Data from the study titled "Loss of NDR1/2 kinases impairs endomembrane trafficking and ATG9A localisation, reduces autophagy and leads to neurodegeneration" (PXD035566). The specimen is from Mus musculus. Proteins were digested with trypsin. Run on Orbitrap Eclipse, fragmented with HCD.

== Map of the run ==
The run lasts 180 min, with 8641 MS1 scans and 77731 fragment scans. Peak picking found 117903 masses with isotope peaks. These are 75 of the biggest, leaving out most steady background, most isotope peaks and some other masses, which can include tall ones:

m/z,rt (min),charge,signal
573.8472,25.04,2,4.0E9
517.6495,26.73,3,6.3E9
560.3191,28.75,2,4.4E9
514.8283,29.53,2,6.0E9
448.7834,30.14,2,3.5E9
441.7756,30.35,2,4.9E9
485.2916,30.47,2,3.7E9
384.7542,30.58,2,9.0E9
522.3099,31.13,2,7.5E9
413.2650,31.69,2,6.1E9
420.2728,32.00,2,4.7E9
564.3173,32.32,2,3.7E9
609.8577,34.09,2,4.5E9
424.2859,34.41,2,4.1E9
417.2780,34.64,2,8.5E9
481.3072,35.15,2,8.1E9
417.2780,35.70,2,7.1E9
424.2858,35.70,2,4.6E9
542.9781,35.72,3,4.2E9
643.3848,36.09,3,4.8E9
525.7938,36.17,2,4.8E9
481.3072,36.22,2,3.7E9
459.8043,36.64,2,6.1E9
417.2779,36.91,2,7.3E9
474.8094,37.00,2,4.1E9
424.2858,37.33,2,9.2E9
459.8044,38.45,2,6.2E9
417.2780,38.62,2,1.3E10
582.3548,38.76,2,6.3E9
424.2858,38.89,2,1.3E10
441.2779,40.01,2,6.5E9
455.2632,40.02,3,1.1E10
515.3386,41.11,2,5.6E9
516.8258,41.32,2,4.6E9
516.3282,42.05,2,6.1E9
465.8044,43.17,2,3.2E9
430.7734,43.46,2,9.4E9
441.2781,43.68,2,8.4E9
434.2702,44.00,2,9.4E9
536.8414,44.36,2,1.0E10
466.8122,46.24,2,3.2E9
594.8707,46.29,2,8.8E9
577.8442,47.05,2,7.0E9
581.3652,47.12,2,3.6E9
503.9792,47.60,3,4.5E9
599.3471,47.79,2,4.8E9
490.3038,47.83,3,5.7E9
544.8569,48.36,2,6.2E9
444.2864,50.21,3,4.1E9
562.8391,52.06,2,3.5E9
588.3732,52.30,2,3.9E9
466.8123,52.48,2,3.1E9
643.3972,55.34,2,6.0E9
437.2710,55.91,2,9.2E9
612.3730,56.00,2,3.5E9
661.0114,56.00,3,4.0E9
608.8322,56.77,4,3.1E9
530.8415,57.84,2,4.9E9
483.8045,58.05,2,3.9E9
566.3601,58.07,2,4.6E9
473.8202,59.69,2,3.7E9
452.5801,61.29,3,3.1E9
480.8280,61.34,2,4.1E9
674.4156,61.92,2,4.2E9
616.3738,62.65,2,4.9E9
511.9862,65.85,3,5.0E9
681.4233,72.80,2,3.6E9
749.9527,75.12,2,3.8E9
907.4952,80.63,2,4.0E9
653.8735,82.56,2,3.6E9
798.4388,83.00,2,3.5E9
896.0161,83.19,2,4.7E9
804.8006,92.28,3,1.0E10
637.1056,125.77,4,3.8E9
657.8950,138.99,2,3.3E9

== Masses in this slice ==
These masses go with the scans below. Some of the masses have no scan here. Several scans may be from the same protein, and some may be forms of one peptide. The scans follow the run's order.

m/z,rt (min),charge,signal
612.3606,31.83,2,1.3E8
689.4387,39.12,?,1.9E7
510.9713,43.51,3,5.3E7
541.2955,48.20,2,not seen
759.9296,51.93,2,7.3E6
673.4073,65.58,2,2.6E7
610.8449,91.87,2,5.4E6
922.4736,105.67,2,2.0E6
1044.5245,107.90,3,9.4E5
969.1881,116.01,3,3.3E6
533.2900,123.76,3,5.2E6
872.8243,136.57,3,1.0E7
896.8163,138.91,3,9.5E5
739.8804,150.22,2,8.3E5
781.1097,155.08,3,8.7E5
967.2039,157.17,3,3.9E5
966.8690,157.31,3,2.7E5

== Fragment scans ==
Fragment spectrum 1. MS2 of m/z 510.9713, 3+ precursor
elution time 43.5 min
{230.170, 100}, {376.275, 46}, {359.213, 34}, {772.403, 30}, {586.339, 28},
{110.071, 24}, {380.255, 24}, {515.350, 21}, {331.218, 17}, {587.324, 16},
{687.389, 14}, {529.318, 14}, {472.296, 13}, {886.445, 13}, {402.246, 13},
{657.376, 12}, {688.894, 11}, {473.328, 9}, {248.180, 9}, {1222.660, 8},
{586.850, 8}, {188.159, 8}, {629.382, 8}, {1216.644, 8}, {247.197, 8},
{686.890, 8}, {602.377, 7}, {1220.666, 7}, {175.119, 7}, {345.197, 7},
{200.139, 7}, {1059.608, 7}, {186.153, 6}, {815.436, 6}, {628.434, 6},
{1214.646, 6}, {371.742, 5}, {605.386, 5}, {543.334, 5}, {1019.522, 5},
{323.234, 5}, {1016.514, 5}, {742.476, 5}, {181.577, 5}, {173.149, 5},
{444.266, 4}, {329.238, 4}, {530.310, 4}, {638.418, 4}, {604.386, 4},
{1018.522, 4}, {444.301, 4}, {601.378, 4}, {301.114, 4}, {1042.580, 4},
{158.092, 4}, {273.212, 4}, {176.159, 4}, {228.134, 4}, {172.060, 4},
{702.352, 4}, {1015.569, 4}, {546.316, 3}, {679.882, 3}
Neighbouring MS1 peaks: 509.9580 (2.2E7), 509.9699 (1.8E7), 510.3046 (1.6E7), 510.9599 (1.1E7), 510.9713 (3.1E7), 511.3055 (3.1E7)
Ranking:
#1 [TMT6plex]-ELGGADNIRK[TMT6plex], confident, 99%
Fragment matches:
{230.170, 100} = whole tag, {376.275, 46} = y1, {359.213, 34} = b1, {772.403, 30} = b6, {586.339, 28} = b4,
{110.071, 24} = ?, {380.255, 24} = y4++, {515.350, 21} = y2-NH3, {331.218, 17} = a1, {587.324, 16} = ?,
{687.389, 14} = ?, {529.318, 14} = b3, {472.296, 13} = b2, {886.445, 13} = b7, {402.246, 13} = ?,
{657.376, 12} = b5, {688.894, 11} = ?, {473.328, 9} = ?, {248.180, 9} = ?, {1222.660, 8} = ?,
{586.850, 8} = y9++, {188.159, 8} = ?, {629.382, 8} = a5, {1216.644, 8} = ?, {247.197, 8} = ?,
{686.890, 8} = ?, {602.377, 7} = ?, {1220.666, 7} = ?, {175.119, 7} = ?, {345.197, 7} = ?,
{200.139, 7} = internal NI-CO, {1059.608, 7} = y8, {186.153, 6} = ?, {815.436, 6} = ?, {628.434, 6} = y3-NH3,
{1214.646, 6} = ?, {371.742, 5} = y4-NH3++, {605.386, 5} = ?, {543.334, 5} = ?, {1019.522, 5} = ?,
{323.234, 5} = y3++, {1016.514, 5} = ?, {742.476, 5} = y4-NH3, {181.577, 5} = ?, {173.149, 5} = ?,
{444.266, 4} = ?, {329.238, 4} = ?, {530.310, 4} = y8++, {638.418, 4} = ?, {604.386, 4} = ?,
{1018.522, 4} = ?, {444.301, 4} = a2, {601.378, 4} = ?, {301.114, 4} = internal ADN, {1042.580, 4} = y8-NH3,
{158.092, 4} = ?, {273.212, 4} = ?, {176.159, 4} = ?, {228.134, 4} = internal NI, {172.060, 4} = ?,
{702.352, 4} = ?, {1015.569, 4} = ?, {546.316, 3} = ?, {679.882, 3} = ?

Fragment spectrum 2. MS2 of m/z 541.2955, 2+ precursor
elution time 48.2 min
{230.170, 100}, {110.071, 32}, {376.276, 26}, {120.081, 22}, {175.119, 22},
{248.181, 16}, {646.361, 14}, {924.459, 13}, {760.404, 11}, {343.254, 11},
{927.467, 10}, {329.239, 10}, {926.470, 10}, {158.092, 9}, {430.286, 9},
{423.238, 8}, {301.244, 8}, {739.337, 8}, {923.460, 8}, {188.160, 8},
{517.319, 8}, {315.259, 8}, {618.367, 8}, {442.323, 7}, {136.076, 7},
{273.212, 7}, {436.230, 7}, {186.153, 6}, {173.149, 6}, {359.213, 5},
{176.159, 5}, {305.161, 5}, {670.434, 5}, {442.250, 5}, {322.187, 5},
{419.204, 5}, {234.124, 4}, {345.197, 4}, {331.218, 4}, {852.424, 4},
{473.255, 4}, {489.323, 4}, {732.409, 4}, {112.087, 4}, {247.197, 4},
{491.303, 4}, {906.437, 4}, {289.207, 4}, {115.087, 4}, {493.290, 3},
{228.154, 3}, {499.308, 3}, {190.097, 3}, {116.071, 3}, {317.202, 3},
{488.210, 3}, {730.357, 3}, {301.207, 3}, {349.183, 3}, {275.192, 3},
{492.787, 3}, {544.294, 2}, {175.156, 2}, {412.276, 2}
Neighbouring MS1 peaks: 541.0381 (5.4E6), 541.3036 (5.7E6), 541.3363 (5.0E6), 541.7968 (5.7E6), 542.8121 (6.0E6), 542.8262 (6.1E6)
Ranking:
#1 [TMT6plex]-LSSENFR, confident, 99%
Fragment matches:
{230.170, 100} = whole tag, {110.071, 32} = ?, {376.276, 26} = ?, {120.081, 22} = immonium F, {175.119, 22} = y1,
{248.181, 16} = ?, {646.361, 14} = b4, {924.459, 13} = ?, {760.404, 11} = b5, {343.254, 11} = b1,
{927.467, 10} = ?, {329.239, 10} = ?, {926.470, 10} = ?, {158.092, 9} = y1-NH3, {430.286, 9} = b2,
{423.238, 8} = ?, {301.244, 8} = ?, {739.337, 8} = y6, {923.460, 8} = ?, {188.160, 8} = ?,
{517.319, 8} = b3, {315.259, 8} = a1, {618.367, 8} = a4, {442.323, 7} = ?, {136.076, 7} = ?,
{273.212, 7} = ?, {436.230, 7} = y3, {186.153, 6} = ?, {173.149, 6} = ?, {359.213, 5} = ?,
{176.159, 5} = ?, {305.161, 5} = y2-NH3, {670.434, 5} = ?, {442.250, 5} = ?, {322.187, 5} = y2,
{419.204, 5} = y3-NH3, {234.124, 4} = ?, {345.197, 4} = ?, {331.218, 4} = ?, {852.424, 4} = ?,
{473.255, 4} = ?, {489.323, 4} = a3, {732.409, 4} = a5, {112.087, 4} = immonium R-NH3, {247.197, 4} = ?,
{491.303, 4} = ?, {906.437, 4} = ?, {289.207, 4} = ?, {115.087, 4} = ?, {493.290, 3} = ?,
{228.154, 3} = ?, {499.308, 3} = b3-H2O, {190.097, 3} = ?, {116.071, 3} = ?, {317.202, 3} = ?,
{488.210, 3} = ?, {730.357, 3} = ?, {301.207, 3} = ?, {349.183, 3} = ?, {275.192, 3} = ?,
{492.787, 3} = ?, {544.294, 2} = ?, {175.156, 2} = ?, {412.276, 2} = b2-H2O

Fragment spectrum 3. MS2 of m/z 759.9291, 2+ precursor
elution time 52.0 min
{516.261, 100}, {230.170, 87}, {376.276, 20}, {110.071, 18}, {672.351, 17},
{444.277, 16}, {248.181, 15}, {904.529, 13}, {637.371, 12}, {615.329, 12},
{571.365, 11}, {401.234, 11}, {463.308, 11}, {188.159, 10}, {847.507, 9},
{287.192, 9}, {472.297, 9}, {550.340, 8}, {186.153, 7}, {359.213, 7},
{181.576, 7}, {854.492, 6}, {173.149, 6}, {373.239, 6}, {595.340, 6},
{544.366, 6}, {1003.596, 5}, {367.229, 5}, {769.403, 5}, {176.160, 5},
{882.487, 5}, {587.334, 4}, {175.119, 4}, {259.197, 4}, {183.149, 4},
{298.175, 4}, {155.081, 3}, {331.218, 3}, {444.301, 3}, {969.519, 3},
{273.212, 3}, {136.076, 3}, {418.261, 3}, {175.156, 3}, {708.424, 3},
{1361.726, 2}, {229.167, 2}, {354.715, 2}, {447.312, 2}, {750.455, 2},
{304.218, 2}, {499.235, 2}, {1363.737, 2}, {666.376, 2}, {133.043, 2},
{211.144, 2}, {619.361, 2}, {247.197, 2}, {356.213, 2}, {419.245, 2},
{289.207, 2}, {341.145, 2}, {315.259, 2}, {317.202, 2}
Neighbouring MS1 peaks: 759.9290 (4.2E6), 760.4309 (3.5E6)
Ranking:
#1 [TMT6plex]-GNDVGPLSSSK[TMT6plex], confident, 99%
Fragment matches:
{516.261, 100} = b3, {230.170, 87} = whole tag, {376.276, 20} = y1, {110.071, 18} = ?, {672.351, 17} = b5,
{444.277, 16} = ?, {248.181, 15} = ?, {904.529, 13} = y7, {637.371, 12} = y4, {615.329, 12} = b4,
{571.365, 11} = ?, {401.234, 11} = b2, {463.308, 11} = y2, {188.159, 10} = ?, {847.507, 9} = y6,
{287.192, 9} = b1, {472.297, 9} = ?, {550.340, 8} = y3, {186.153, 7} = ?, {359.213, 7} = ?,
{181.576, 7} = ?, {854.492, 6} = a7, {173.149, 6} = ?, {373.239, 6} = a2, {595.340, 6} = ?,
{544.366, 6} = ?, {1003.596, 5} = y8, {367.229, 5} = ?, {769.403, 5} = b6, {176.160, 5} = ?,
{882.487, 5} = b7, {587.334, 4} = a4, {175.119, 4} = ?, {259.197, 4} = a1, {183.149, 4} = internal PL-CO,
{298.175, 4} = internal PLS, {155.081, 3} = internal GP, {331.218, 3} = ?, {444.301, 3} = ?, {969.519, 3} = b8,
{273.212, 3} = ?, {136.076, 3} = ?, {418.261, 3} = ?, {175.156, 3} = ?, {708.424, 3} = ?,
{1361.726, 2} = ?, {229.167, 2} = ?, {354.715, 2} = ?, {447.312, 2} = ?, {750.455, 2} = y5,
{304.218, 2} = ?, {499.235, 2} = b3-NH3, {1363.737, 2} = ?, {666.376, 2} = ?, {133.043, 2} = ?,
{211.144, 2} = internal PL, {619.361, 2} = y4-H2O, {247.197, 2} = ?, {356.213, 2} = ?, {419.245, 2} = ?,
{289.207, 2} = ?, {341.145, 2} = ?, {315.259, 2} = ?, {317.202, 2} = ?

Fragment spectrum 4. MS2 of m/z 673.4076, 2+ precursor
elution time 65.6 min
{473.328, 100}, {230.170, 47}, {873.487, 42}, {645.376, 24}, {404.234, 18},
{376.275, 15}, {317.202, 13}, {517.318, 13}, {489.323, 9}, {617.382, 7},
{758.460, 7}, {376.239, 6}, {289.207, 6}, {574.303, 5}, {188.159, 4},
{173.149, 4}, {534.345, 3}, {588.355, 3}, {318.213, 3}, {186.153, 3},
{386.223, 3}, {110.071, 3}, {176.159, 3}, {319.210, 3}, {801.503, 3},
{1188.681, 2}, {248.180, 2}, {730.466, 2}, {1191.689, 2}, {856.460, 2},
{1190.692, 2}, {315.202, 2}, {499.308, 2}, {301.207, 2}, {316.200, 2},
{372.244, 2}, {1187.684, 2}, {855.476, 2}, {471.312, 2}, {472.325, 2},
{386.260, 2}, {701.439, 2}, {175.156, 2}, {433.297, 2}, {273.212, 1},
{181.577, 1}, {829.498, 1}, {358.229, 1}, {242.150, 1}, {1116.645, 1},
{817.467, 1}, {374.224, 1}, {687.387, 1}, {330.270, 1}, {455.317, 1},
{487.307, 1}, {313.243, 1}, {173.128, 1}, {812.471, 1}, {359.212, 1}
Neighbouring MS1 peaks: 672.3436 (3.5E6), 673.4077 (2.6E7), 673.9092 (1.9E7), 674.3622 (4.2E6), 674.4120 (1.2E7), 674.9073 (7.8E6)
Ranking:
#1 [TMT6plex]-SSLQLDPK[TMT6plex], confident, 99%
Fragment matches:
{473.328, 100} = y2, {230.170, 47} = whole tag, {873.487, 42} = b6, {645.376, 24} = b4, {404.234, 18} = b2,
{376.275, 15} = y1, {317.202, 13} = b1, {517.318, 13} = b3, {489.323, 9} = a3, {617.382, 7} = a4,
{758.460, 7} = b5, {376.239, 6} = a2, {289.207, 6} = a1, {574.303, 5} = ?, {188.159, 4} = ?,
{173.149, 4} = ?, {534.345, 3} = ?, {588.355, 3} = y3, {318.213, 3} = ?, {186.153, 3} = ?,
{386.223, 3} = b2-H2O, {110.071, 3} = ?, {176.159, 3} = ?, {319.210, 3} = ?, {801.503, 3} = ?,
{1188.681, 2} = ?, {248.180, 2} = ?, {730.466, 2} = a5, {1191.689, 2} = ?, {856.460, 2} = b6-NH3,
{1190.692, 2} = ?, {315.202, 2} = ?, {499.308, 2} = b3-H2O, {301.207, 2} = ?, {316.200, 2} = ?,
{372.244, 2} = ?, {1187.684, 2} = ?, {855.476, 2} = b6-H2O, {471.312, 2} = ?, {472.325, 2} = ?,
{386.260, 2} = ?, {701.439, 2} = y4, {175.156, 2} = ?, {433.297, 2} = ?, {273.212, 1} = ?,
{181.577, 1} = ?, {829.498, 1} = y5, {358.229, 1} = ?, {242.150, 1} = internal LQ, {1116.645, 1} = ?,
{817.467, 1} = ?, {374.224, 1} = ?, {687.387, 1} = ?, {330.270, 1} = ?, {455.317, 1} = y2-H2O,
{487.307, 1} = ?, {313.243, 1} = ?, {173.128, 1} = ?, {812.471, 1} = y5-NH3, {359.212, 1} = ?

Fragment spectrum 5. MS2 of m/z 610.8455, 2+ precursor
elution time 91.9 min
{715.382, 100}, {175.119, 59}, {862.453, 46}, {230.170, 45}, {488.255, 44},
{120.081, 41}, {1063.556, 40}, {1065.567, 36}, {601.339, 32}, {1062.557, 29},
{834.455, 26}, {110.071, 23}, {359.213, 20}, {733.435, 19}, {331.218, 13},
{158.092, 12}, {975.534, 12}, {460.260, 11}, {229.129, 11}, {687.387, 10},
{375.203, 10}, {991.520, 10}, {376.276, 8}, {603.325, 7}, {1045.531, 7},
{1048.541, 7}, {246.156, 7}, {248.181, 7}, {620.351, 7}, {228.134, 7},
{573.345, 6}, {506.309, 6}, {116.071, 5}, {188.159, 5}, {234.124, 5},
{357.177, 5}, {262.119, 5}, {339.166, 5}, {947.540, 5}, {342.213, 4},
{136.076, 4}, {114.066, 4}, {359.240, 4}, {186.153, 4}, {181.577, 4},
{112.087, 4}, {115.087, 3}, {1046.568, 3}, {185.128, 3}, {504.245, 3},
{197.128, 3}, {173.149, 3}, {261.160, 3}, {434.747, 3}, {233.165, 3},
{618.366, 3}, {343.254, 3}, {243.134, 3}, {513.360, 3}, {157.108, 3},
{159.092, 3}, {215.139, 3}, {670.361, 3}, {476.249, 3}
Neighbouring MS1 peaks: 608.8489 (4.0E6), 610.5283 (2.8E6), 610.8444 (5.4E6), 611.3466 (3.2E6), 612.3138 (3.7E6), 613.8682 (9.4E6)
Ranking:
#1 [TMT6plex]-EELNFLAR, confident, 99%
Fragment matches:
{715.382, 100} = b4, {175.119, 59} = y1, {862.453, 46} = b5, {230.170, 45} = whole tag, {488.255, 44} = b2,
{120.081, 41} = immonium F, {1063.556, 40} = ?, {1065.567, 36} = ?, {601.339, 32} = b3, {1062.557, 29} = ?,
{834.455, 26} = a5, {110.071, 23} = ?, {359.213, 20} = b1, {733.435, 19} = y6, {331.218, 13} = a1,
{158.092, 12} = y1-NH3, {975.534, 12} = b6, {460.260, 11} = a2, {229.129, 11} = y2-NH3, {687.387, 10} = a4,
{375.203, 10} = internal LNF, {991.520, 10} = ?, {376.276, 8} = ?, {603.325, 7} = y5-NH3, {1045.531, 7} = ?,
{1048.541, 7} = ?, {246.156, 7} = y2, {248.181, 7} = ?, {620.351, 7} = y5, {228.134, 7} = internal LN,
{573.345, 6} = a3, {506.309, 6} = y4, {116.071, 5} = ?, {188.159, 5} = ?, {234.124, 5} = internal NF-CO,
{357.177, 5} = internal ELN, {262.119, 5} = internal NF, {339.166, 5} = internal ELN-H2O, {947.540, 5} = a6, {342.213, 4} = y3-NH3,
{136.076, 4} = ?, {114.066, 4} = ?, {359.240, 4} = y3, {186.153, 4} = ?, {181.577, 4} = ?,
{112.087, 4} = immonium R-NH3, {115.087, 3} = ?, {1046.568, 3} = b7, {185.128, 3} = internal LA, {504.245, 3} = internal ELNF,
{197.128, 3} = ?, {173.149, 3} = ?, {261.160, 3} = internal FL, {434.747, 3} = ?, {233.165, 3} = internal FL-CO,
{618.366, 3} = ?, {343.254, 3} = ?, {243.134, 3} = internal EL, {513.360, 3} = ?, {157.108, 3} = y1-H2O,
{159.092, 3} = ?, {215.139, 3} = internal EL-CO, {670.361, 3} = ?, {476.249, 3} = ?

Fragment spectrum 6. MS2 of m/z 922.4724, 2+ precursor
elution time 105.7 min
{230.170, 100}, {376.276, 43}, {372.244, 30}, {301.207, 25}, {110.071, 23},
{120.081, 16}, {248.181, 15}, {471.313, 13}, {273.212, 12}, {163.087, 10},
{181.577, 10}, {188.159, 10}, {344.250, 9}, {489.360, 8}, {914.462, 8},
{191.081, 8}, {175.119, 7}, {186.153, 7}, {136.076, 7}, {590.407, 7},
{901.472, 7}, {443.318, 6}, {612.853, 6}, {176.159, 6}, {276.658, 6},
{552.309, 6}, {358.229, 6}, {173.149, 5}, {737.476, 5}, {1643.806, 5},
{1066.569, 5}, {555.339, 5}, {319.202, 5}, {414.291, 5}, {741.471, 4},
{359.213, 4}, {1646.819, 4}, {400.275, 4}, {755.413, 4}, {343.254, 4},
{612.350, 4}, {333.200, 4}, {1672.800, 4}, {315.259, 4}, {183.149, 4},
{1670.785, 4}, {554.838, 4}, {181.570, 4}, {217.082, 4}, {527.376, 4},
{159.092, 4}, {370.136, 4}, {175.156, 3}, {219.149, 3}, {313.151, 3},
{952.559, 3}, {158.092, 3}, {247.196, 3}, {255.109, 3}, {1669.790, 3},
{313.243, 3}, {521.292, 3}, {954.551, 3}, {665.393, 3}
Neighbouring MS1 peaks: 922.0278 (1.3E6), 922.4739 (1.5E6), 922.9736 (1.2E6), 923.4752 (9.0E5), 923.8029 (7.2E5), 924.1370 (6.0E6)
Ranking: no peptide assigned

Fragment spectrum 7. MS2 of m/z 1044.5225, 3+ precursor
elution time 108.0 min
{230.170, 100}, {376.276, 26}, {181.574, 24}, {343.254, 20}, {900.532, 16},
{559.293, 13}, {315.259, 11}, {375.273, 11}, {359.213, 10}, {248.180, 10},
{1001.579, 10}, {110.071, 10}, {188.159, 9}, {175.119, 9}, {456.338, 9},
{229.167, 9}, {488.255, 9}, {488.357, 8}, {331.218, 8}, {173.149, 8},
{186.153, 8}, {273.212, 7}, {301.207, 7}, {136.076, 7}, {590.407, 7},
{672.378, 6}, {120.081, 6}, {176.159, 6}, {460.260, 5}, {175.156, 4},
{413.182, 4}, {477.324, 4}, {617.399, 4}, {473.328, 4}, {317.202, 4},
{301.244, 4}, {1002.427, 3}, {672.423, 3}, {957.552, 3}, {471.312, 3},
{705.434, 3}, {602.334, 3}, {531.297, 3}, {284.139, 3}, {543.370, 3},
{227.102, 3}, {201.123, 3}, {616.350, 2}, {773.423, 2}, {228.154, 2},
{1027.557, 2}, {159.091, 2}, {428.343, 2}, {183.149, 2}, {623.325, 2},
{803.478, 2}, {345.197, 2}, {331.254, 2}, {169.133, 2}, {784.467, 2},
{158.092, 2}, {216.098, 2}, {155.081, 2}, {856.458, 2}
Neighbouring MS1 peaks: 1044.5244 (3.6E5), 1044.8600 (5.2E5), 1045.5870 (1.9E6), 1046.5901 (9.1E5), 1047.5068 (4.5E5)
Ranking:
#1 [TMT6plex]-EEALTM[Oxidation]AFRGEQSTGENSLEDLTK[TMT6plex] with an M+1 precursor, leaning, 75%
#2 [TMT6plex]-EEALTM[Oxidation]AFRGEQSTGEN[Deamidated]SLEDLTK[TMT6plex], doubtful, 10%
#3 something else, doubtful, 15%
Fragment matches under the best match:
{230.170, 100} = whole tag, {376.276, 26} = y1, {181.574, 24} = ?, {343.254, 20} = ?, {900.532, 16} = ?,
{559.293, 13} = b3, {315.259, 11} = ?, {375.273, 11} = ?, {359.213, 10} = b1, {248.180, 10} = ?,
{1001.579, 10} = ?, {110.071, 10} = ?, {188.159, 9} = ?, {175.119, 9} = ?, {456.338, 9} = ?,
{229.167, 9} = ?, {488.255, 9} = b2, {488.357, 8} = ?, {331.218, 8} = a1, {173.149, 8} = ?,
{186.153, 8} = ?, {273.212, 7} = ?, {301.207, 7} = ?, {136.076, 7} = ?, {590.407, 7} = y3,
{672.378, 6} = b4, {120.081, 6} = immonium F, {176.159, 6} = ?, {460.260, 5} = a2, {175.156, 4} = ?,
{413.182, 4} = ?, {477.324, 4} = y2, {617.399, 4} = ?, {473.328, 4} = ?, {317.202, 4} = ?,
{301.244, 4} = ?, {1002.427, 3} = ?, {672.423, 3} = ?, {957.552, 3} = ?, {471.312, 3} = ?,
{705.434, 3} = y4, {602.334, 3} = ?, {531.297, 3} = a3, {284.139, 3} = ?, {543.370, 3} = ?,
{227.102, 3} = ?, {201.123, 3} = ?, {616.350, 2} = ?, {773.423, 2} = b5, {228.154, 2} = ?,
{1027.557, 2} = ?, {159.091, 2} = ?, {428.343, 2} = ?, {183.149, 2} = ?, {623.325, 2} = ?,
{803.478, 2} = ?, {345.197, 2} = ?, {331.254, 2} = ?, {169.133, 2} = ?, {784.467, 2} = ?,
{158.092, 2} = ?, {216.098, 2} = ?, {155.081, 2} = ?, {856.458, 2} = b6-CH4SO

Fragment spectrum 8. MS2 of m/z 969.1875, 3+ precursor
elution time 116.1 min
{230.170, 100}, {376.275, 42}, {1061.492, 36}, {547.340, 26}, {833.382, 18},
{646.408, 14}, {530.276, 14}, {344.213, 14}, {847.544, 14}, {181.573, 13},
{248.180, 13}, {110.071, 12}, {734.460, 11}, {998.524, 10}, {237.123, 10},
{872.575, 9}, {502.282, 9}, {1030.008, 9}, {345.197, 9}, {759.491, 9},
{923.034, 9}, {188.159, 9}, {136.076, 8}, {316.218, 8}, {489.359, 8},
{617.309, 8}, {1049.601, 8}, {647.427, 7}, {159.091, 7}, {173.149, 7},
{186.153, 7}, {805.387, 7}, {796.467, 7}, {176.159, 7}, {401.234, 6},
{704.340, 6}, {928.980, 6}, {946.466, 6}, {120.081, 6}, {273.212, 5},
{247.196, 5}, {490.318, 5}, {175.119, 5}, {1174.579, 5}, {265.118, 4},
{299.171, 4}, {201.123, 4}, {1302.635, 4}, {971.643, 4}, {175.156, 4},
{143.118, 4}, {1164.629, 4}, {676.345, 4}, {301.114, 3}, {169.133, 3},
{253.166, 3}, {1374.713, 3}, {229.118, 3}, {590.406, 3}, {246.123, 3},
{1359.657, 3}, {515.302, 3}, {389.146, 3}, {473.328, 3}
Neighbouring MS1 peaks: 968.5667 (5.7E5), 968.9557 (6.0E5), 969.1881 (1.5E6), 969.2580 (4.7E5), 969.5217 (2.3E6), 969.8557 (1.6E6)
Ranking:
#1 [TMT6plex]-NGESSELDLQGIRIDSDISGTLK[TMT6plex], confident, 99%
Fragment matches:
{230.170, 100} = whole tag, {376.275, 42} = y1, {1061.492, 36} = b8, {547.340, 26} = ?, {833.382, 18} = b6,
{646.408, 14} = ?, {530.276, 14} = b3, {344.213, 14} = b1, {847.544, 14} = y6, {181.573, 13} = ?,
{248.180, 13} = ?, {110.071, 12} = ?, {734.460, 11} = y5, {998.524, 10} = ?, {237.123, 10} = ?,
{872.575, 9} = ?, {502.282, 9} = a3, {1030.008, 9} = b17++, {345.197, 9} = ?, {759.491, 9} = ?,
{923.034, 9} = y15++, {188.159, 9} = ?, {136.076, 8} = ?, {316.218, 8} = a1, {489.359, 8} = y2,
{617.309, 8} = b4, {1049.601, 8} = y8, {647.427, 7} = y4, {159.091, 7} = ?, {173.149, 7} = ?,
{186.153, 7} = ?, {805.387, 7} = a6, {796.467, 7} = ?, {176.159, 7} = ?, {401.234, 6} = b2,
{704.340, 6} = b5, {928.980, 6} = b15++, {946.466, 6} = b7, {120.081, 6} = ?, {273.212, 5} = ?,
{247.196, 5} = ?, {490.318, 5} = ?, {175.119, 5} = ?, {1174.579, 5} = b9, {265.118, 4} = ?,
{299.171, 4} = internal LQG, {201.123, 4} = internal IS, {1302.635, 4} = b10, {971.643, 4} = ?, {175.156, 4} = ?,
{143.118, 4} = ?, {1164.629, 4} = y9, {676.345, 4} = a5, {301.114, 3} = ?, {169.133, 3} = ?,
{253.166, 3} = ?, {1374.713, 3} = ?, {229.118, 3} = internal LD, {590.406, 3} = y3, {246.123, 3} = ?,
{1359.657, 3} = b11, {515.302, 3} = ?, {389.146, 3} = ?, {473.328, 3} = ?

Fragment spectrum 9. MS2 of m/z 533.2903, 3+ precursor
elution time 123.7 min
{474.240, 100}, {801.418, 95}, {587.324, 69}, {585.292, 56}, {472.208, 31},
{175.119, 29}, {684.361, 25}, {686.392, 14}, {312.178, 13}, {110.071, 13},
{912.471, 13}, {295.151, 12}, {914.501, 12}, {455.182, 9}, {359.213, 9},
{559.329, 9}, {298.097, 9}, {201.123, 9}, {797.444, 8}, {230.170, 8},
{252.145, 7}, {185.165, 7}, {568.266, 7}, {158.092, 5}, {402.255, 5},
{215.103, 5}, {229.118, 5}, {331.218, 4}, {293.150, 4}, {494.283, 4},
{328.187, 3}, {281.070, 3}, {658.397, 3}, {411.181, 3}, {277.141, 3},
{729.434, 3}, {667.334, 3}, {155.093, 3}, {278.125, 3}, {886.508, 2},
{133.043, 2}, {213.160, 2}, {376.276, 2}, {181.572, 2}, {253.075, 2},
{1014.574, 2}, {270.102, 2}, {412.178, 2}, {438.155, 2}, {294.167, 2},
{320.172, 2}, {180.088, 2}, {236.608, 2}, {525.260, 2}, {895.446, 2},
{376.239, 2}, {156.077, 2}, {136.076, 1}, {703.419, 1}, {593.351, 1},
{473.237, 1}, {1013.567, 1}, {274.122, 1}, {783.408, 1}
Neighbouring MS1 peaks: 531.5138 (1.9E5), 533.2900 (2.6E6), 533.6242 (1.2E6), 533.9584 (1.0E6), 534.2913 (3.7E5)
Ranking:
#1 [TMT6plex]-EDLVDLVLC[Carbamidomethyl]HR, confident, 99%
Fragment matches:
{474.240, 100} = b2, {801.418, 95} = b5, {587.324, 69} = b3, {585.292, 56} = y4, {472.208, 31} = y3,
{175.119, 29} = y1, {684.361, 25} = y5, {686.392, 14} = b4, {312.178, 13} = y2, {110.071, 13} = immonium H,
{912.471, 13} = y7, {295.151, 12} = y2-NH3, {914.501, 12} = b6, {455.182, 9} = y3-NH3, {359.213, 9} = b1,
{559.329, 9} = a3, {298.097, 9} = internal C[Carbamidomethyl]H, {201.123, 9} = internal DL-CO, {797.444, 8} = y6, {230.170, 8} = whole tag,
{252.145, 7} = ?, {185.165, 7} = internal LV-CO, {568.266, 7} = y4-NH3, {158.092, 5} = y1-NH3, {402.255, 5} = ?,
{215.103, 5} = internal VD, {229.118, 5} = internal DL, {331.218, 4} = a1, {293.150, 4} = y4++, {494.283, 4} = ?,
{328.187, 3} = internal DLV, {281.070, 3} = ?, {658.397, 3} = a4, {411.181, 3} = internal LC[Carbamidomethyl]H, {277.141, 3} = ?,
{729.434, 3} = ?, {667.334, 3} = y5-NH3, {155.093, 3} = ?, {278.125, 3} = ?, {886.508, 2} = a6,
{133.043, 2} = immonium C(cam), {213.160, 2} = internal LV, {376.276, 2} = ?, {181.572, 2} = ?, {253.075, 2} = ?,
{1014.574, 2} = ?, {270.102, 2} = internal C[Carbamidomethyl]H-CO, {412.178, 2} = ?, {438.155, 2} = ?, {294.167, 2} = y2-H2O,
{320.172, 2} = ?, {180.088, 2} = ?, {236.608, 2} = y3++, {525.260, 2} = ?, {895.446, 2} = y7-NH3,
{376.239, 2} = ?, {156.077, 2} = ?, {136.076, 1} = ?, {703.419, 1} = ?, {593.351, 1} = ?,
{473.237, 1} = ?, {1013.567, 1} = b7, {274.122, 1} = internal LC[Carbamidomethyl], {783.408, 1} = b5-H2O

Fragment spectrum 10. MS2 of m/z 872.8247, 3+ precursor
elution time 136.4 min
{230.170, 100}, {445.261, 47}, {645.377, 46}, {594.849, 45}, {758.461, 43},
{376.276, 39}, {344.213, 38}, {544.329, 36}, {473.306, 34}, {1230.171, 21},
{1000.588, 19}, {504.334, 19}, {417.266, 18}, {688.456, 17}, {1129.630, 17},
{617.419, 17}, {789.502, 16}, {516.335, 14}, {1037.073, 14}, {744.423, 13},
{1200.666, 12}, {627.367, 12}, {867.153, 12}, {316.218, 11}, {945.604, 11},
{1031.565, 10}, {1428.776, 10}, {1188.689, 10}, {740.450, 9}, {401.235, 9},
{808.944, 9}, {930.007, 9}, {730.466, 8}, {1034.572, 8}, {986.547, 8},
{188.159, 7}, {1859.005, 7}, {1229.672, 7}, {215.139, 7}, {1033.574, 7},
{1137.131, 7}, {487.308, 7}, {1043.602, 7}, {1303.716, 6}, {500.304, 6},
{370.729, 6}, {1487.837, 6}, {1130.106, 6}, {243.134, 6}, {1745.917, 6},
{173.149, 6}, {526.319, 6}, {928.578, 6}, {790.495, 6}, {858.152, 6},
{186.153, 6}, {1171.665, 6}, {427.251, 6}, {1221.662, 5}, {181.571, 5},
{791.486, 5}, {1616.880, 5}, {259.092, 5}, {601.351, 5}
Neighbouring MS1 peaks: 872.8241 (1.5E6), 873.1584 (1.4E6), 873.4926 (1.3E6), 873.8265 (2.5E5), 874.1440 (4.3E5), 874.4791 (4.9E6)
Ranking:
#1 [TMT6plex]-NTVTLLEEALDQDRTALQK[TMT6plex], confident, 99%
Fragment matches:
{230.170, 100} = whole tag, {445.261, 47} = b2, {645.377, 46} = b4, {594.849, 45} = y8++, {758.461, 43} = b5,
{376.276, 39} = y1, {344.213, 38} = b1, {544.329, 36} = b3, {473.306, 34} = y6++, {1230.171, 21} = ?,
{1000.588, 19} = b7, {504.334, 19} = y2, {417.266, 18} = a2, {688.456, 17} = y4, {1129.630, 17} = b8,
{617.419, 17} = y3, {789.502, 16} = y5, {516.335, 14} = a3, {1037.073, 14} = y16++, {744.423, 13} = y11++,
{1200.666, 12} = b9, {627.367, 12} = b4-H2O, {867.153, 12} = prec-NH3+++, {316.218, 11} = a1, {945.604, 11} = y6,
{1031.565, 10} = ?, {1428.776, 10} = b11, {1188.689, 10} = y8, {740.450, 9} = b5-H2O, {401.235, 9} = ?,
{808.944, 9} = y12++, {930.007, 9} = y14++, {730.466, 8} = a5, {1034.572, 8} = ?, {986.547, 8} = y15++,
{188.159, 7} = ?, {1859.005, 7} = y14, {1229.672, 7} = ?, {215.139, 7} = internal TL, {1033.574, 7} = ?,
{1137.131, 7} = y18++, {487.308, 7} = y2-NH3, {1043.602, 7} = y7-NH3, {1303.716, 6} = y9, {500.304, 6} = ?,
{370.729, 6} = ?, {1487.837, 6} = y11, {1130.106, 6} = ?, {243.134, 6} = internal LE, {1745.917, 6} = y13,
{173.149, 6} = ?, {526.319, 6} = b3-H2O, {928.578, 6} = y6-NH3, {790.495, 6} = ?, {858.152, 6} = ?,
{186.153, 6} = ?, {1171.665, 6} = y8-NH3, {427.251, 6} = b2-H2O, {1221.662, 5} = ?, {181.571, 5} = ?,
{791.486, 5} = ?, {1616.880, 5} = y12, {259.092, 5} = internal EE, {601.351, 5} = ?

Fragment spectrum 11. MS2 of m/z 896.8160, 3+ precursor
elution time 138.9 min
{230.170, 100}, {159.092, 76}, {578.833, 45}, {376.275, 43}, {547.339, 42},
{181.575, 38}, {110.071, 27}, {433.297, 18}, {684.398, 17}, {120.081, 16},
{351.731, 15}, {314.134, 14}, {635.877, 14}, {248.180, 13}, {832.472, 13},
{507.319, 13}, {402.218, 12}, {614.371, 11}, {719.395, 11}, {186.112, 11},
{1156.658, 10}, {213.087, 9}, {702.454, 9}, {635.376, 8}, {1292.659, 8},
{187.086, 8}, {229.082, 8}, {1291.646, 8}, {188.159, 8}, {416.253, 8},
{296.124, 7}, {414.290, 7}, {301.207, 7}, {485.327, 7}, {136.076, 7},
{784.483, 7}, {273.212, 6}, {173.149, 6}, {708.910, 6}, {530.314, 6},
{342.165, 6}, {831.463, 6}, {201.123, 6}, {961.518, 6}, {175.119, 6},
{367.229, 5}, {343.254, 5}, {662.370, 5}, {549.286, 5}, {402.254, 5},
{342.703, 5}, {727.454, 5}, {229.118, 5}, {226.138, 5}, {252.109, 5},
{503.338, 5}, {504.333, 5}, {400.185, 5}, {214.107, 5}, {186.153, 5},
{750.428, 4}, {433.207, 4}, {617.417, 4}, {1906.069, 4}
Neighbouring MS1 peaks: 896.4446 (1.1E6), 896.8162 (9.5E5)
Ranking: unidentified

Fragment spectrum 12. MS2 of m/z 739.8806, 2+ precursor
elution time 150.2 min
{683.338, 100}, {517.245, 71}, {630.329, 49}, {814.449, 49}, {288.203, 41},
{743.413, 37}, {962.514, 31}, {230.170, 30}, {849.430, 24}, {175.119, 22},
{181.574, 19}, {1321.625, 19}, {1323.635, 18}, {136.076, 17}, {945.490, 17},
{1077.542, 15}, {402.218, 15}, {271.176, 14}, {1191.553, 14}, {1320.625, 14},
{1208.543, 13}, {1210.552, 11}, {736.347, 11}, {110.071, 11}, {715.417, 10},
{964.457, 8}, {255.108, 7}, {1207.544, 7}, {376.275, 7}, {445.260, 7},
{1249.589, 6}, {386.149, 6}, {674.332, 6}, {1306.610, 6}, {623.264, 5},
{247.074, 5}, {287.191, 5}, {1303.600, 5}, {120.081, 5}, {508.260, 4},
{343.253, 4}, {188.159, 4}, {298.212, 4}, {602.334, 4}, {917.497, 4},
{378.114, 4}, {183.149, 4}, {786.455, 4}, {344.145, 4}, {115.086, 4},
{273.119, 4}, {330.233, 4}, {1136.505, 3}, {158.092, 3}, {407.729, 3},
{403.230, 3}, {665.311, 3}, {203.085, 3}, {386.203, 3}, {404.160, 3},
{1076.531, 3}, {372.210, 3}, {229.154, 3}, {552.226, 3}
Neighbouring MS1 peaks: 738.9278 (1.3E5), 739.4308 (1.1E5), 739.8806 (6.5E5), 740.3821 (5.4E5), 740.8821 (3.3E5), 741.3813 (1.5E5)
Ranking:
#1 [TMT6plex]-GDDLLAMMDRL, confident, 99%
Fragment matches:
{683.338, 100} = ?, {517.245, 71} = b3, {630.329, 49} = b4, {814.449, 49} = b6, {288.203, 41} = y2,
{743.413, 37} = b5, {962.514, 31} = y8, {230.170, 30} = whole tag, {849.430, 24} = y7, {175.119, 22} = ?,
{181.574, 19} = ?, {1321.625, 19} = ?, {1323.635, 18} = ?, {136.076, 17} = ?, {945.490, 17} = b7,
{1077.542, 15} = y9, {402.218, 15} = b2, {271.176, 14} = y2-NH3, {1191.553, 14} = b9, {1320.625, 14} = ?,
{1208.543, 13} = ?, {1210.552, 11} = ?, {736.347, 11} = y6, {110.071, 11} = ?, {715.417, 10} = a5,
{964.457, 8} = ?, {255.108, 7} = ?, {1207.544, 7} = ?, {376.275, 7} = ?, {445.260, 7} = ?,
{1249.589, 6} = ?, {386.149, 6} = ?, {674.332, 6} = b10++, {1306.610, 6} = ?, {623.264, 5} = ?,
{247.074, 5} = internal MD, {287.191, 5} = b1, {1303.600, 5} = ?, {120.081, 5} = ?, {508.260, 4} = ?,
{343.253, 4} = ?, {188.159, 4} = ?, {298.212, 4} = internal LLA, {602.334, 4} = a4, {917.497, 4} = a7,
{378.114, 4} = internal MMD, {183.149, 4} = ?, {786.455, 4} = a6, {344.145, 4} = internal DDL, {115.086, 4} = ?,
{273.119, 4} = ?, {330.233, 4} = ?, {1136.505, 3} = ?, {158.092, 3} = ?, {407.729, 3} = ?,
{403.230, 3} = y3, {665.311, 3} = y5, {203.085, 3} = internal AM, {386.203, 3} = y3-NH3, {404.160, 3} = ?,
{1076.531, 3} = b8, {372.210, 3} = ?, {229.154, 3} = ?, {552.226, 3} = ?

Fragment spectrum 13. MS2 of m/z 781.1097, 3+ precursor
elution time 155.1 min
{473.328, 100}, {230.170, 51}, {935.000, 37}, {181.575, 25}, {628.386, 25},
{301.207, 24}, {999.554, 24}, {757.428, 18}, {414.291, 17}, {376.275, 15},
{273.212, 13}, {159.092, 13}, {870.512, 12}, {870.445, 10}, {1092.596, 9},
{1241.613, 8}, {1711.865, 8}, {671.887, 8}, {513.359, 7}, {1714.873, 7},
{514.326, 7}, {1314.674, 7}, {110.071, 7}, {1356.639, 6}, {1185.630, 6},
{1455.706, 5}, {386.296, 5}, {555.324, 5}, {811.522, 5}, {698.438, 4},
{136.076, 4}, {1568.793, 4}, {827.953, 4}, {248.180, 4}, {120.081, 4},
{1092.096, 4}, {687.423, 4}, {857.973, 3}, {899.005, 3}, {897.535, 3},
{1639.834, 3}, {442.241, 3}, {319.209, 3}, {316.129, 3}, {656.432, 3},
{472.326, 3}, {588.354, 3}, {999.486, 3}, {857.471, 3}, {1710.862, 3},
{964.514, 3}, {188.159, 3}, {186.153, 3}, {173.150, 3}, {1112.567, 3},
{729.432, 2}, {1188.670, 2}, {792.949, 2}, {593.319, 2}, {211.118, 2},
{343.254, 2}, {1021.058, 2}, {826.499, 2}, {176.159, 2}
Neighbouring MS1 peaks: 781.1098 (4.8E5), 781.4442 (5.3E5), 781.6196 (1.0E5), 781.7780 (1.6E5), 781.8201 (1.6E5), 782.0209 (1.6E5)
Ranking:
#1 [TMT6plex]-ALVDELEWEIARVDPK[TMT6plex], confident, 99%
Fragment matches:
{473.328, 100} = y2, {230.170, 51} = whole tag, {935.000, 37} = b14++, {181.575, 25} = ?, {628.386, 25} = b4,
{301.207, 24} = b1, {999.554, 24} = b7, {757.428, 18} = b5, {414.291, 17} = b2, {376.275, 15} = y1,
{273.212, 13} = a1, {159.092, 13} = immonium W, {870.512, 12} = b6, {870.445, 10} = ?, {1092.596, 9} = ?,
{1241.613, 8} = ?, {1711.865, 8} = ?, {671.887, 8} = y9++, {513.359, 7} = b3, {1714.873, 7} = ?,
{514.326, 7} = y7++, {1314.674, 7} = b9, {110.071, 7} = ?, {1356.639, 6} = ?, {1185.630, 6} = b8,
{1455.706, 5} = ?, {386.296, 5} = a2, {555.324, 5} = ?, {811.522, 5} = ?, {698.438, 4} = ?,
{136.076, 4} = ?, {1568.793, 4} = ?, {827.953, 4} = b12++, {248.180, 4} = ?, {120.081, 4} = ?,
{1092.096, 4} = ?, {687.423, 4} = y4, {857.973, 3} = y12++ iso1, {899.005, 3} = ?, {897.535, 3} = y6-NH3,
{1639.834, 3} = ?, {442.241, 3} = internal ARVD, {319.209, 3} = ?, {316.129, 3} = internal EW, {656.432, 3} = ?,
{472.326, 3} = ?, {588.354, 3} = y3, {999.486, 3} = ?, {857.471, 3} = y12++, {1710.862, 3} = ?,
{964.514, 3} = y14++, {188.159, 3} = ?, {186.153, 3} = ?, {173.150, 3} = ?, {1112.567, 3} = ?,
{729.432, 2} = a5, {1188.670, 2} = ?, {792.949, 2} = y11++, {593.319, 2} = ?, {211.118, 2} = ?,
{343.254, 2} = ?, {1021.058, 2} = y15++, {826.499, 2} = y5-NH3, {176.159, 2} = ?

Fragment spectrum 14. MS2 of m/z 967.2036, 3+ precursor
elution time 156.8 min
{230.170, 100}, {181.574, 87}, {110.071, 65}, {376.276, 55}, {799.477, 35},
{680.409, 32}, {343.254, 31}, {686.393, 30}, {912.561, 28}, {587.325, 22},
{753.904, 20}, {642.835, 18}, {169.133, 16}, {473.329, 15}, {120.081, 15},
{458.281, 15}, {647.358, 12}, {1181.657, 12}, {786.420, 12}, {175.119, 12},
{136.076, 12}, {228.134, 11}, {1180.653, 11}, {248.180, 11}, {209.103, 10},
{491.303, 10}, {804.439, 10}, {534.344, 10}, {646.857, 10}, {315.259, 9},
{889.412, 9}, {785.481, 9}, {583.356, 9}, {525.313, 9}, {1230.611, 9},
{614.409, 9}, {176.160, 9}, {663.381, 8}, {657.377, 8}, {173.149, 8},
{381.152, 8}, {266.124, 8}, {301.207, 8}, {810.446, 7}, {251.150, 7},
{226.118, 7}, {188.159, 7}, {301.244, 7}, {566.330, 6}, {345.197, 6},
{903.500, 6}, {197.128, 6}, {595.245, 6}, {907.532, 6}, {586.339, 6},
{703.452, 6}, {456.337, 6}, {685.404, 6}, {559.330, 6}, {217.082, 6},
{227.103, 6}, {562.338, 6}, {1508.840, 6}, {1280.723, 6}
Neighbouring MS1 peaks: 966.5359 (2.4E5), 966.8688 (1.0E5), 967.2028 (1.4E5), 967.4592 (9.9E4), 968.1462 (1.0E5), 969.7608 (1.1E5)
Ranking:
#1 [TMT6plex]-IDEVLLHQDVDLVC[Carbamidomethyl]INLPPPLTR with an M+1 precursor, confident, 99%
Fragment matches:
{230.170, 100} = whole tag, {181.574, 87} = ?, {110.071, 65} = immonium H, {376.276, 55} = ?, {799.477, 35} = b5,
{680.409, 32} = y6, {343.254, 31} = b1, {686.393, 30} = b4, {912.561, 28} = b6, {587.325, 22} = b3,
{753.904, 20} = b11++, {642.835, 18} = ?, {169.133, 16} = ?, {473.329, 15} = ?, {120.081, 15} = ?,
{458.281, 15} = b2, {647.358, 12} = b9++ iso1, {1181.657, 12} = y10 iso1, {786.420, 12} = ?, {175.119, 12} = y1,
{136.076, 12} = ?, {228.134, 11} = ?, {1180.653, 11} = y10, {248.180, 11} = ?, {209.103, 10} = ?,
{491.303, 10} = ?, {804.439, 10} = ?, {534.344, 10} = ?, {646.857, 10} = b9++, {315.259, 9} = a1,
{889.412, 9} = ?, {785.481, 9} = ?, {583.356, 9} = y5, {525.313, 9} = b7++, {1230.611, 9} = ?,
{614.409, 9} = ?, {176.160, 9} = ?, {663.381, 8} = y6-NH3, {657.377, 8} = ?, {173.149, 8} = ?,
{381.152, 8} = internal HQD, {266.124, 8} = ?, {301.207, 8} = ?, {810.446, 7} = b12++, {251.150, 7} = ?,
{226.118, 7} = ?, {188.159, 7} = ?, {301.244, 7} = ?, {566.330, 6} = y5-NH3, {345.197, 6} = ?,
{903.500, 6} = ?, {197.128, 6} = ?, {595.245, 6} = ?, {907.532, 6} = y8, {586.339, 6} = ?,
{703.452, 6} = ?, {456.337, 6} = ?, {685.404, 6} = ?, {559.330, 6} = a3, {217.082, 6} = ?,
{227.103, 6} = ?, {562.338, 6} = ?, {1508.840, 6} = ?, {1280.723, 6} = ?

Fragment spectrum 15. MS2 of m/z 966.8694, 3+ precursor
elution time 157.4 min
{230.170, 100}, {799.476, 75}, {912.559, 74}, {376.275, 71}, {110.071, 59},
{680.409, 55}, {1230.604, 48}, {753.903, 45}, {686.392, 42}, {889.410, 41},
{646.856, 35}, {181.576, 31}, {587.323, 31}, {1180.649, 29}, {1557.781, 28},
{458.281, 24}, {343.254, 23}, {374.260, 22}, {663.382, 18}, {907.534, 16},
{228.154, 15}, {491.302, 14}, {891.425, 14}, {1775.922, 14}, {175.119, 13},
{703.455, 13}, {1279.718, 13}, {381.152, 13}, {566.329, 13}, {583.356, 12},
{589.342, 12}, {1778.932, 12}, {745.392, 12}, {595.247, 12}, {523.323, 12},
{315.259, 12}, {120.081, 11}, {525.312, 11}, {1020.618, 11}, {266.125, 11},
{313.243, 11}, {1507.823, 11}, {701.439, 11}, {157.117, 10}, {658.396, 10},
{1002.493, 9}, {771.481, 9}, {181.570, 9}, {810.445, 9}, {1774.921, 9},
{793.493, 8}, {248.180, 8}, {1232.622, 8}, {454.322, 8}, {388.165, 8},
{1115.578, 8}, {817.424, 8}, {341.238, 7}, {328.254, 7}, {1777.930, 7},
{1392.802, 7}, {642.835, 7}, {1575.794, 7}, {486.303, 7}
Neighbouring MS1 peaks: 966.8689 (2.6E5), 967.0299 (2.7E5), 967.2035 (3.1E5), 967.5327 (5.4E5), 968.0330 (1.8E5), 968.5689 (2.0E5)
Ranking:
#1 [TMT6plex]-IDEVLLHQDVDLVC[Carbamidomethyl]INLPPPLTR, confident, 99%
Fragment matches:
{230.170, 100} = whole tag, {799.476, 75} = b5, {912.559, 74} = b6, {376.275, 71} = ?, {110.071, 59} = immonium H,
{680.409, 55} = y6, {1230.604, 48} = ?, {753.903, 45} = b11++, {686.392, 42} = b4, {889.410, 41} = ?,
{646.856, 35} = b9++, {181.576, 31} = ?, {587.323, 31} = b3, {1180.649, 29} = y10, {1557.781, 28} = ?,
{458.281, 24} = b2, {343.254, 23} = b1, {374.260, 22} = ?, {663.382, 18} = y6-NH3, {907.534, 16} = y8,
{228.154, 15} = ?, {491.302, 14} = ?, {891.425, 14} = ?, {1775.922, 14} = ?, {175.119, 13} = y1,
{703.455, 13} = ?, {1279.718, 13} = y11, {381.152, 13} = internal HQD, {566.329, 13} = y5-NH3, {583.356, 12} = y5,
{589.342, 12} = b8++, {1778.932, 12} = ?, {745.392, 12} = b11-NH3++, {595.247, 12} = ?, {523.323, 12} = ?,
{315.259, 12} = a1, {120.081, 11} = ?, {525.312, 11} = b7++, {1020.618, 11} = y9, {266.125, 11} = internal HQ,
{313.243, 11} = ?, {1507.823, 11} = y13, {701.439, 11} = ?, {157.117, 10} = ?, {658.396, 10} = a4,
{1002.493, 9} = ?, {771.481, 9} = a5, {181.570, 9} = ?, {810.445, 9} = b12++, {1774.921, 9} = ?,
{793.493, 8} = y7, {248.180, 8} = ?, {1232.622, 8} = ?, {454.322, 8} = ?, {388.165, 8} = internal C[Carbamidomethyl]IN,
{1115.578, 8} = ?, {817.424, 8} = ?, {341.238, 7} = ?, {328.254, 7} = ?, {1777.930, 7} = ?,
{1392.802, 7} = y12, {642.835, 7} = ?, {1575.794, 7} = ?, {486.303, 7} = y4

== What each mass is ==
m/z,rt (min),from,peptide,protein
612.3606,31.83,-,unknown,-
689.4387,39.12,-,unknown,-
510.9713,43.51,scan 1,[TMT6plex]-ELGGADNIRK[TMT6plex],Arl15
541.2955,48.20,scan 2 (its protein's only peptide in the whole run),[TMT6plex]-LSSENFR,Wdr81 (rests on one peptide)
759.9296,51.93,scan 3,[TMT6plex]-GNDVGPLSSSK[TMT6plex],Asap1
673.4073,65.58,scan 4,[TMT6plex]-SSLQLDPK[TMT6plex],Asap1
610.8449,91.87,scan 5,[TMT6plex]-EELNFLAR,Oscp1
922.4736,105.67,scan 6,unknown,-
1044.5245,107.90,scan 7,[TMT6plex]-EEALTM[Oxidation]AFRGEQSTGENSLEDLTK[TMT6plex] with an M+1 precursor (uncertain),Asap1
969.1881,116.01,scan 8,[TMT6plex]-NGESSELDLQGIRIDSDISGTLK[TMT6plex],Cnpy2
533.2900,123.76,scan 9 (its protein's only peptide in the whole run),[TMT6plex]-EDLVDLVLC[Carbamidomethyl]HR,Rnf34 (rests on one peptide)
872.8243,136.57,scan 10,[TMT6plex]-NTVTLLEEALDQDRTALQK[TMT6plex],Asap1
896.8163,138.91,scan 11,unknown,-
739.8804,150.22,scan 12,[TMT6plex]-GDDLLAMMDRL,Oscp1
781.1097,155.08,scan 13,[TMT6plex]-ALVDELEWEIARVDPK[TMT6plex],Cnpy2
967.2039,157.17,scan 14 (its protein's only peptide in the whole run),[TMT6plex]-IDEVLLHQDVDLVC[Carbamidomethyl]INLPPPLTR with an M+1 precursor,Gfod1 (rests on one peptide)
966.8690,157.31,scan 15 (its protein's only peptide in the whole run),[TMT6plex]-IDEVLLHQDVDLVC[Carbamidomethyl]INLPPPLTR,Gfod1 (rests on one peptide)

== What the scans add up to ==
- Scans 3, 4, 7 and 10: 4 peptides of Arf-GAP with SH3 domain, ANK repeat and PH domain-containing protein 1 (Asap1, Q9QWY8). These scans cover residues 55-73, 295-302, 431-454 and 873-883 of its 1147 residues.
- Scans 5 and 12: 2 peptides of Protein OSCP1 (Oscp1, Q8BHW2). These scans cover residues 284-291 and 369-379 of its 379 residues.
- Scans 8 and 13: 2 peptides of Protein canopy homolog 2 (Cnpy2, Q9QXT0). These scans cover residues 33-48 and 112-134 of its 182 residues.